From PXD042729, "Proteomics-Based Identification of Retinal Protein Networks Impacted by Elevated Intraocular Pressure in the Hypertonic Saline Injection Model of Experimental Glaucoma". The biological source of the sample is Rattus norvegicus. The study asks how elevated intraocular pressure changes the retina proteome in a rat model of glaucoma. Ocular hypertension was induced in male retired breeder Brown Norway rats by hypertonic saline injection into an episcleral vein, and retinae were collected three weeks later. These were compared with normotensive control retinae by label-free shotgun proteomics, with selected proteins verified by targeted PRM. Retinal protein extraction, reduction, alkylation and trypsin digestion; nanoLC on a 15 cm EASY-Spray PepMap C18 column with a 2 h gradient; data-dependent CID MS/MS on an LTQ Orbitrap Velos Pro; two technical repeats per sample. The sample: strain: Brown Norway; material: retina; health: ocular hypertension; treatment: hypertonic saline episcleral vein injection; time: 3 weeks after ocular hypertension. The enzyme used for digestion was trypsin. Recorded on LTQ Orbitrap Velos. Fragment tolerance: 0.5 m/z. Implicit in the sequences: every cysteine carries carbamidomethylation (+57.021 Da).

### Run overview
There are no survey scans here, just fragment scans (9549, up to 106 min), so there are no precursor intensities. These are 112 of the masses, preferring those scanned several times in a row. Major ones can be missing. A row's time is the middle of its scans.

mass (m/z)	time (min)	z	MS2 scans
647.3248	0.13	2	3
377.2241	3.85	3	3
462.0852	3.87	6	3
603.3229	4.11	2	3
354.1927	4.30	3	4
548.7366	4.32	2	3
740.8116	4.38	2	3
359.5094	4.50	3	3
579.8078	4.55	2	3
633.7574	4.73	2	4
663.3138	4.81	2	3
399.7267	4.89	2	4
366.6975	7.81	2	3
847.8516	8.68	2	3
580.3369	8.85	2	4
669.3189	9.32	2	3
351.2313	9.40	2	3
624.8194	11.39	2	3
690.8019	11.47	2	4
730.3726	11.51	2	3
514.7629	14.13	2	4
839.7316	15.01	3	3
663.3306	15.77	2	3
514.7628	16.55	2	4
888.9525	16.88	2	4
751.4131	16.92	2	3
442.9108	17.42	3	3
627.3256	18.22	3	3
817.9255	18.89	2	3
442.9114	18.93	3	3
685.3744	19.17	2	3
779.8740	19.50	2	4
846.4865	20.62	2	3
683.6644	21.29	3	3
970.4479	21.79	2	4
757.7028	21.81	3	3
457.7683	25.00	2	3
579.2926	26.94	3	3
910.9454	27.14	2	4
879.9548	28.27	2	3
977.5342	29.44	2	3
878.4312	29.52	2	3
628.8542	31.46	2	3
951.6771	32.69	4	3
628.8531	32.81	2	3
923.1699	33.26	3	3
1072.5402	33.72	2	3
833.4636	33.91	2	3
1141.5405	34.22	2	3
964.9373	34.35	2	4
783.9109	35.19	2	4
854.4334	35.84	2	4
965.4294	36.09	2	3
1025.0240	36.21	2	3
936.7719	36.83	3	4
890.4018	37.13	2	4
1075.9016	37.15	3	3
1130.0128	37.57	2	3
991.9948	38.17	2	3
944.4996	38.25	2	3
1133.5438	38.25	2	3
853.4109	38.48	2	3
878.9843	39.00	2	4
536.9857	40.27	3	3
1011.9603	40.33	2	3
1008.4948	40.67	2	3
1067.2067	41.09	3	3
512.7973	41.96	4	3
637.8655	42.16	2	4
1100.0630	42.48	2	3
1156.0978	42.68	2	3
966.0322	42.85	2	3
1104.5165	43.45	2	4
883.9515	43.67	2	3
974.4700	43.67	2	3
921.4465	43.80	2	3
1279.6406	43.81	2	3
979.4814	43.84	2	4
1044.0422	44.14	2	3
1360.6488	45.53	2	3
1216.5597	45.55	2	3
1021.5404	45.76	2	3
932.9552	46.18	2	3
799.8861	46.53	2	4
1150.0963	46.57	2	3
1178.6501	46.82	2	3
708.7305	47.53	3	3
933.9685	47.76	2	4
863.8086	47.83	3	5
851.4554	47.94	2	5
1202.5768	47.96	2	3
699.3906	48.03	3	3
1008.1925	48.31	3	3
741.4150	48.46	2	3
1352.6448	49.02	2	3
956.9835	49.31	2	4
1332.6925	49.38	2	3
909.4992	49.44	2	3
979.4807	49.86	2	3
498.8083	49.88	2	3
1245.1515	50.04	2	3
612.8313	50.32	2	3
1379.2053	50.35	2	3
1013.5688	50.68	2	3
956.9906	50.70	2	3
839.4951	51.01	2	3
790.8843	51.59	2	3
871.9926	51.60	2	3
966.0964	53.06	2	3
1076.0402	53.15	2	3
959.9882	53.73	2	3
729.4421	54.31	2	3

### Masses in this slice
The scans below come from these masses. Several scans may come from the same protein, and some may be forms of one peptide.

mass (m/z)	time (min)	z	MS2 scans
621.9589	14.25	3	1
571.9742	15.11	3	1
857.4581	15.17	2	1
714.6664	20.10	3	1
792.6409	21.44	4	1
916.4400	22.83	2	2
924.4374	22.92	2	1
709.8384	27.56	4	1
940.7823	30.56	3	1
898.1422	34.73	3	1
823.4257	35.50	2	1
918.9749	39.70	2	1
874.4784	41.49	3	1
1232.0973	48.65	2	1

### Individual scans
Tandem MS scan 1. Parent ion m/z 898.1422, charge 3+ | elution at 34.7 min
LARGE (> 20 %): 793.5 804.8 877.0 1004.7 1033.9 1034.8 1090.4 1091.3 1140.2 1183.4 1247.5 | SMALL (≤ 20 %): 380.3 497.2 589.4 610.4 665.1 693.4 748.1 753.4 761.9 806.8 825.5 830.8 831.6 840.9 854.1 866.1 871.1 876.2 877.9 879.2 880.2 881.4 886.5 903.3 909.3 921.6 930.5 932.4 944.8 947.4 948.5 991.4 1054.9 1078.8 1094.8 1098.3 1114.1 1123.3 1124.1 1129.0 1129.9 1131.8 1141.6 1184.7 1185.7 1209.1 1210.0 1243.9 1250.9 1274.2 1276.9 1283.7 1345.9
Ranking:
#1 QAGASVLPVETEAQENVVAQKLPGEK (90%)
Assigned peaks: b6-NH3 497.2 | b7-NH3 610.4 | y16++ 871.1 | b19++ 947.4 | y19++ 1033.9 | y20++ 1090.4 | b22-H2O++ 1123.3 | y22++ 1183.4 | b24++ 1209.1 | y24++ 1247.5

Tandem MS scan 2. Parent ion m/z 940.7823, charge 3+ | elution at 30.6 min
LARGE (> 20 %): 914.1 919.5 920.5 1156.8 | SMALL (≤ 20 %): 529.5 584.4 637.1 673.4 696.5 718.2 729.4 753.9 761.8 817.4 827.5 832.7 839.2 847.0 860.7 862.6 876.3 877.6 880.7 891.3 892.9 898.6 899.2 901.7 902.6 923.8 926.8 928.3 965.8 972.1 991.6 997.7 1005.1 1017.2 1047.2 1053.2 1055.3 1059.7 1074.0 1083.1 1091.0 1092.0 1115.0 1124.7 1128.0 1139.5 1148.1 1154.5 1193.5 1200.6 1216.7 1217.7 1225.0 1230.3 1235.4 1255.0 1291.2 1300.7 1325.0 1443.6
Ranking:
#1 KLMHMADTIEEGTM(ox)PKEMSDIIQR (85%)
Assigned peaks: y4 529.5 | b13++ 729.4 | b7 827.5 | y22+++ 860.7 | y7 862.6 | b8 928.3 | y8 991.6 | y17++ 997.7 | y18++ 1055.3 | y10 1216.7

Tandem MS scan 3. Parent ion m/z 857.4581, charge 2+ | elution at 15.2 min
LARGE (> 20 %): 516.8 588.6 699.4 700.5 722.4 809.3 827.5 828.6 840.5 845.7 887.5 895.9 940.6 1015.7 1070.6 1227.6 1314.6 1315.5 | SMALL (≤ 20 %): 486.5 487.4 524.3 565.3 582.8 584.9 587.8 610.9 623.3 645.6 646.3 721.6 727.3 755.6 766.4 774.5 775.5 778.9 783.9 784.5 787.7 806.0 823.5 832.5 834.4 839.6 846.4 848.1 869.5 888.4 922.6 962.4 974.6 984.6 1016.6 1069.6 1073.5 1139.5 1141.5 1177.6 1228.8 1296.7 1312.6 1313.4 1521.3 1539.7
Ranking:
#1 SALKSSAEIQPAEQVR (99%)
Assigned peaks: b5 487.4 | b7 645.6 | y6 699.4 | y6 isotope 700.5 | b8 774.5 | y7 827.5 | y7 isotope 828.6 | b9-H2O 869.5 | b9 887.5 | b9 isotope 888.4 | y8-H2O 922.6 | y8 940.6 | b10 1015.7 | b10 isotope 1016.6 | y9 1069.6 | y11 1227.6 | y12-H2O 1296.7 | b13 1312.6 | y12 1314.6 | y12 isotope 1315.5 | b15 1539.7

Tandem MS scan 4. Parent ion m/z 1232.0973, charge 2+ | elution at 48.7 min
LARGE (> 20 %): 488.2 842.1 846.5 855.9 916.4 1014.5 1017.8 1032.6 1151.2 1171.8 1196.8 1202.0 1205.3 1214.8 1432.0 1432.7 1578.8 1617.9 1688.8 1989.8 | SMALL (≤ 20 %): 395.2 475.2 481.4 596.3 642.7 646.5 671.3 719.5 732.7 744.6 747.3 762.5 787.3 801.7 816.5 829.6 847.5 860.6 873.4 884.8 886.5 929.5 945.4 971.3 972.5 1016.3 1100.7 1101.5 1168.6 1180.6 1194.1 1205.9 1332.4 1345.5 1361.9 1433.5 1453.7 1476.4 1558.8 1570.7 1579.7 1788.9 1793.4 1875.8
Ranking:
#1 AGFEAAEVAWPYAESPQALASAAR (90%)
Assigned peaks: y5 475.2 | b9 846.5 | b9 isotope 847.5 | y9 884.8 | b10-H2O 1014.5 | b10 1032.6 | y11 1100.7 | y12 1171.8 | y23++ 1196.8 | y14 1432.0 | y15 1617.9 | y16 1688.8 | b18 1875.8

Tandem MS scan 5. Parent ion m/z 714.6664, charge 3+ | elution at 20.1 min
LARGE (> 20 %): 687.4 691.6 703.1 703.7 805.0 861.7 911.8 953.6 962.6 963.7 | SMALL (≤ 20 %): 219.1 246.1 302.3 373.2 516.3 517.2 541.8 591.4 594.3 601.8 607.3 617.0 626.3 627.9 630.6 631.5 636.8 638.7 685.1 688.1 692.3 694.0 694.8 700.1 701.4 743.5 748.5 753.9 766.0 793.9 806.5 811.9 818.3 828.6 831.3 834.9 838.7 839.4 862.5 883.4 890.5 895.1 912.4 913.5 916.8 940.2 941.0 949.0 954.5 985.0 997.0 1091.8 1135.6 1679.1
Ranking:
#1 AM(ox)TTLNIQYGDSARQDDAR (99%)
Assigned peaks: b2 219.1 | y2 246.1 | b5-H2O 516.3 | b13++ 692.3 | y14++ 805.0 | y7 831.3 | y15++ 861.7 | y16++ 911.8 | b17-H2O++ 940.2 | b17++ 949.0 | y17-H2O++ 953.6 | y17++ 962.6

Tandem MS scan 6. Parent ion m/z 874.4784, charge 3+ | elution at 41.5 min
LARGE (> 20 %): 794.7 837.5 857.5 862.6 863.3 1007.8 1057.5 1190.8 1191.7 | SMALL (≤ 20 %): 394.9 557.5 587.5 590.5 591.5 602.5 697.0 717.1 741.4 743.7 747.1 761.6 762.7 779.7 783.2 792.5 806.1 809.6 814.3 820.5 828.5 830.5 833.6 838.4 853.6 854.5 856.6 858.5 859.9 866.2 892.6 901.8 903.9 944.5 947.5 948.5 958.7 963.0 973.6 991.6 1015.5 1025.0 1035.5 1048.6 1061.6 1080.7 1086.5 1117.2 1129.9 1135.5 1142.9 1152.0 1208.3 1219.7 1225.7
Ranking:
#1 QLPAVVVLKPGGDVLTSDATDEIQR (90%)
Assigned peaks: y6 761.6 | b16++ 794.7 | y7-H2O 814.3 | b8 820.5 | y16++ 837.5 | y8 947.5 | b9 948.5 | y19++ 1007.8 | y20++ 1057.5 | y10 1135.5 | y23++ 1190.8

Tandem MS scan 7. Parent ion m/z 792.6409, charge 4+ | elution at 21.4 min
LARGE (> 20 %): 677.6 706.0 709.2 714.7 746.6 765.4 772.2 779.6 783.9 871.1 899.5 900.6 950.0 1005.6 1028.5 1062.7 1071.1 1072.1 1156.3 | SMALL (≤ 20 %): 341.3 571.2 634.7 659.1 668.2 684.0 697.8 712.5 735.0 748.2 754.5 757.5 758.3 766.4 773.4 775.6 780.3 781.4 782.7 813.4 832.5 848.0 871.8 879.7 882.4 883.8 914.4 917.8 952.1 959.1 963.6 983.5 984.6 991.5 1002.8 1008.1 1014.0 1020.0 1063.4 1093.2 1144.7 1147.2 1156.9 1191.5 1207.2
Ranking:
#1 KAADGVTLTGINQTGDQSGQNKPSSVSSYEK (90%)
Assigned peaks: y12++ 677.6 | y6 712.5 | b15++ or y20+++ 714.7 | b16++ 772.2 | y15++ 813.4 | b18++ 879.7 | y17++ 899.5 | b10 914.4 | y18++ 950.0 | y9 983.5 | y9 isotope 984.6 | y19++ or y30+++ 1014.0 | y20++ 1071.1 | b22++ 1093.2 | y22++ 1156.3

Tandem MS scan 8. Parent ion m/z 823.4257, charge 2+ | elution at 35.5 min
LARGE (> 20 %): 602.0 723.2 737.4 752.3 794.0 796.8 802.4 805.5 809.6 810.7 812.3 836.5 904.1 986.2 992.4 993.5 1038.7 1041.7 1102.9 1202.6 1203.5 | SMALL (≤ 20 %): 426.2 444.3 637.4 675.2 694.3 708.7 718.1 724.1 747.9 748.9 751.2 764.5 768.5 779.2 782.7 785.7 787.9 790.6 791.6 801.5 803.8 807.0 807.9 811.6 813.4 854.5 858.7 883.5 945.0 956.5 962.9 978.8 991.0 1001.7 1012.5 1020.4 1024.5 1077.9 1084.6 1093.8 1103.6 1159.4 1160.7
Ranking:
#1 SLDGAPIGVVDQSLM(ox)K (90%)
Assigned peaks: b5-H2O 426.2 | b5 444.3 | y11++ 602.0 | y12++ or b7-NH3 637.4 | y6 737.4 | y7 836.5 | y9 992.4 | b11 1024.5 | y11 1202.6 | y11 isotope 1203.5

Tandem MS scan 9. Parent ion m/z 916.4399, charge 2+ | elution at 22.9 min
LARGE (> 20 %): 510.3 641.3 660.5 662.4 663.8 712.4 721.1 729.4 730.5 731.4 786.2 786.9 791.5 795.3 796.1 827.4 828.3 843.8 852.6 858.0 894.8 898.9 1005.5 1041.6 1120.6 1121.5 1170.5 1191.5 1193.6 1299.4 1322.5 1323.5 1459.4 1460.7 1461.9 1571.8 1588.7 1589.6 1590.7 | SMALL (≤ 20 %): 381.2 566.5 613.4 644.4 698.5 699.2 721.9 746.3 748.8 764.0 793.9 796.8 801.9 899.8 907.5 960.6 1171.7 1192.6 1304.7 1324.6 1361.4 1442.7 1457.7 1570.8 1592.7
Ranking:
#1 KLMHMADTIEEGTMPK (99%)
Assigned peaks: b4 510.3 | a5 613.4 | b5 641.3 | y6-H2O 644.4 | y6 662.4 | b6 712.4 | b13++ 729.4 | y13++ 730.5 | y7 791.5 | y14++ 796.1 | b7 827.4 | b7 isotope 828.3 | y15++ 852.6 | precursor-H2O++ 907.5 | y9 1005.5 | b9 1041.6 | y10 1120.6 | b10 1170.5 | b10 isotope 1171.7 | y11 1191.5 | y11 isotope 1192.6 | b11 1299.4 | y12 1322.5 | y12 isotope 1323.5 | b13 1457.7 | y13 1459.4 | b14-H2O 1570.8 | b14 1588.7 | b14 isotope 1589.6 | y14 1590.7

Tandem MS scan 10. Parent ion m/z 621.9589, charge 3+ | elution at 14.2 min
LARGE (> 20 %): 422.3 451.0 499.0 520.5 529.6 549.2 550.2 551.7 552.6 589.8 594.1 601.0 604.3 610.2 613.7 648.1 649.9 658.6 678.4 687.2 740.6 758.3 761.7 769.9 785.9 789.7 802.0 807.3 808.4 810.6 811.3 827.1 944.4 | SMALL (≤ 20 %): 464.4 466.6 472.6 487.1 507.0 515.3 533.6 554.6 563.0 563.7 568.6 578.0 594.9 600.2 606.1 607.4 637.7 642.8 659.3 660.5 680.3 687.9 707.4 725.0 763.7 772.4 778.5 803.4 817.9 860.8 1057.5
Ranking:
#1 KLM(ox)HMADTIEEGTM(ox)PK (60%)
#2 KLMHM(ox)ADTIEEGTM(ox)PK (35%)
The doubt is over which residue is modified.
Assigned peaks for the leading candidate: b7++ 422.3 | b8++ 472.6 | b9++ 529.6 | y5 549.2 | b10++ 594.1 | y11++ 604.3 | y6 678.4 | y7 807.3 | b14++ 811.3 | b8 944.4 | b9 1057.5

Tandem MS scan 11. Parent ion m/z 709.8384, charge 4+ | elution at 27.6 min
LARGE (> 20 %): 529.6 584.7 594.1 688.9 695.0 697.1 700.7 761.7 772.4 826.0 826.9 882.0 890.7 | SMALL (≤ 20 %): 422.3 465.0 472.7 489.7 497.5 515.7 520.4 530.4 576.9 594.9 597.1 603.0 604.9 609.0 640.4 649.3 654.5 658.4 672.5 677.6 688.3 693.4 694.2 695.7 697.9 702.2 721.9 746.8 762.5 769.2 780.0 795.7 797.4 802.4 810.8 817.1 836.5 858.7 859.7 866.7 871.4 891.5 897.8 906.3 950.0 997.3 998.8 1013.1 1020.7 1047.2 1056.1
Ranking:
#1 KLM(ox)HMADTIEEGTM(ox)PKEMSDIIQR (40%)
#2 KLMHM(ox)ADTIEEGTM(ox)PKEMSDIIQR (40%)
The doubt is over which residue is modified.
Assigned peaks for the leading candidate: b7++ 422.3 | b8++ 472.7 | y4 or b9++ 529.6 | b11++ 658.4 | y13++ 761.7 | y14++ 826.0 | y15++ 890.7

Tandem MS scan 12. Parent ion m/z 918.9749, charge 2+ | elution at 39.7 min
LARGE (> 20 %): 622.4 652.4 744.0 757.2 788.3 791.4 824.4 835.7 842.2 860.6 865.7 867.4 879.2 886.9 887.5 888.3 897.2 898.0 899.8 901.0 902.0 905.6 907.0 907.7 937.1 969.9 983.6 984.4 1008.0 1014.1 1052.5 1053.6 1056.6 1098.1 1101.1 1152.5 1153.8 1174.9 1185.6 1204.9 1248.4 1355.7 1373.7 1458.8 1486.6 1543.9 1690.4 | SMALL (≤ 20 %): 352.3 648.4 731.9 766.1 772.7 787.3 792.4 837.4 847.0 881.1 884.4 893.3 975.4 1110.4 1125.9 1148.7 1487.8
Ranking:
#1 VRPGELEQFESTIGFK (99%)
Assigned peaks: y6 or b6 652.4 | b13++ 744.0 | y14++ 791.4 | y9 or b9 1056.6 | y10 or b10 1185.6 | b12-H2O 1355.7 | b12 1373.7 | b13 1486.6 | b13 isotope 1487.8 | b14 1543.9

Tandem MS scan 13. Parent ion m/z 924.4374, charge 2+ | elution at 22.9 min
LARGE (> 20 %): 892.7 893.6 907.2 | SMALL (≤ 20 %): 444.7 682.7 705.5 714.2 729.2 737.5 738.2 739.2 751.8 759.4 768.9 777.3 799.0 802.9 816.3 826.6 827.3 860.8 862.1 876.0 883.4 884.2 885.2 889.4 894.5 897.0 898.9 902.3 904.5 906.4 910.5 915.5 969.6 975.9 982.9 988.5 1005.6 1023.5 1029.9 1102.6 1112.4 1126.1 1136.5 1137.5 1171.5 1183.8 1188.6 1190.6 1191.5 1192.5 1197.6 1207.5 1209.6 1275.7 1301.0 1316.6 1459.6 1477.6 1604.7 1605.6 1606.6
Ranking:
#1 KLMHM(ox)ADTIEEGTMPK (45%)
#2 KLMHMADTIEEGTM(ox)PK (30%)
#3 KLM(ox)HMADTIEEGTMPK (10%)
The doubt is over which residue is modified.
Assigned peaks for the leading candidate: y8 904.5 | precursor-H2O++ 915.5 | y9-NH3 988.5 | y9 1005.6 | y10-H2O 1102.6 | y11 1191.5 | b14 1604.7

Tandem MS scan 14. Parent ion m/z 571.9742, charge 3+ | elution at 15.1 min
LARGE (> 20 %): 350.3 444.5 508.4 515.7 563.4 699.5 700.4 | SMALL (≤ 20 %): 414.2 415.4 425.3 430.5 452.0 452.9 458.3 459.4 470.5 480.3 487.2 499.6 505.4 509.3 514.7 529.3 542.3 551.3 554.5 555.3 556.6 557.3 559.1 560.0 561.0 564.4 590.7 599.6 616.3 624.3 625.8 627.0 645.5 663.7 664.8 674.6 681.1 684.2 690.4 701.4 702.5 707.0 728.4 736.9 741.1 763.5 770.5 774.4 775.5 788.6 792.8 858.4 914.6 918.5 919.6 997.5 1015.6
Same neutral mass as scan 3, in a different charge state and at about the same time. Shared peaks include that scan's b5, b7, b8, b10 and y6.
Ranking:
#1 SALKSSAEIQPAEQVR (90%)
Assigned peaks: y6++ 350.3 | y7++ 414.2 | b9++ 444.5 | b5 487.2 | b10++ 508.4 | b6-NH3 or b11++ 557.3 | b7 645.5 | y6 699.5 | y6 isotope 700.4 | b15++ 770.5 | b8 774.4 | b10-H2O 997.5 | b10 1015.6

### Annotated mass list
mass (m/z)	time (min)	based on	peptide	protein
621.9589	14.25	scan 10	KLM(ox)HMADTIEEGTM(ox)PK (site uncertain)	Gnat1
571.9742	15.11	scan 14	SALKSSAEIQPAEQVR	Epb41l2
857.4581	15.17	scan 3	SALKSSAEIQPAEQVR	Epb41l2
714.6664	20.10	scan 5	AM(ox)TTLNIQYGDSARQDDAR	Gnat1
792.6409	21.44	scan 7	KAADGVTLTGINQTGDQSGQNKPSSVSSYEK	a variant or close relative of Pacsin2
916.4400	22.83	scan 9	KLMHMADTIEEGTMPK	Gnat1
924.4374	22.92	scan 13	KLMHM(ox)ADTIEEGTMPK (site uncertain)	Gnat1
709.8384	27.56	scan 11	KLM(ox)HMADTIEEGTM(ox)PKEMSDIIQR (only a guess)	Gnat1, if the peptide is right
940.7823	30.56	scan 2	KLMHMADTIEEGTM(ox)PKEMSDIIQR	Gnat1
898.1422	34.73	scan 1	QAGASVLPVETEAQENVVAQKLPGEK	Epb41l2
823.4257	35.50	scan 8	SLDGAPIGVVDQSLM(ox)K	Epb41l2
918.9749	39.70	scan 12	VRPGELEQFESTIGFK	Epb41l2
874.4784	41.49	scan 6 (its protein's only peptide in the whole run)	QLPAVVVLKPGGDVLTSDATDEIQR	Nxnl1 (rests on one peptide)
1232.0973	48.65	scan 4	AGFEAAEVAWPYAESPQALASAAR	Hyi

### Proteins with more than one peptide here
- Scans 1, 3, 8, 12 and 14: 4 peptides of Erythrocyte membrane protein band 4.1-like 2 (Epb41l2, A0A0G2K162). These scans cover residues 149-164, 454-469, 545-560 and 845-870 of its 1048 residues.
- Scans 2, 5, 9, 10 and 13: 3 peptides of G protein subunit alpha transducin 1 (Gnat1, D3ZSS5). These scans cover residues 83-125 of its 350 residues. Scan 11 may belong here too.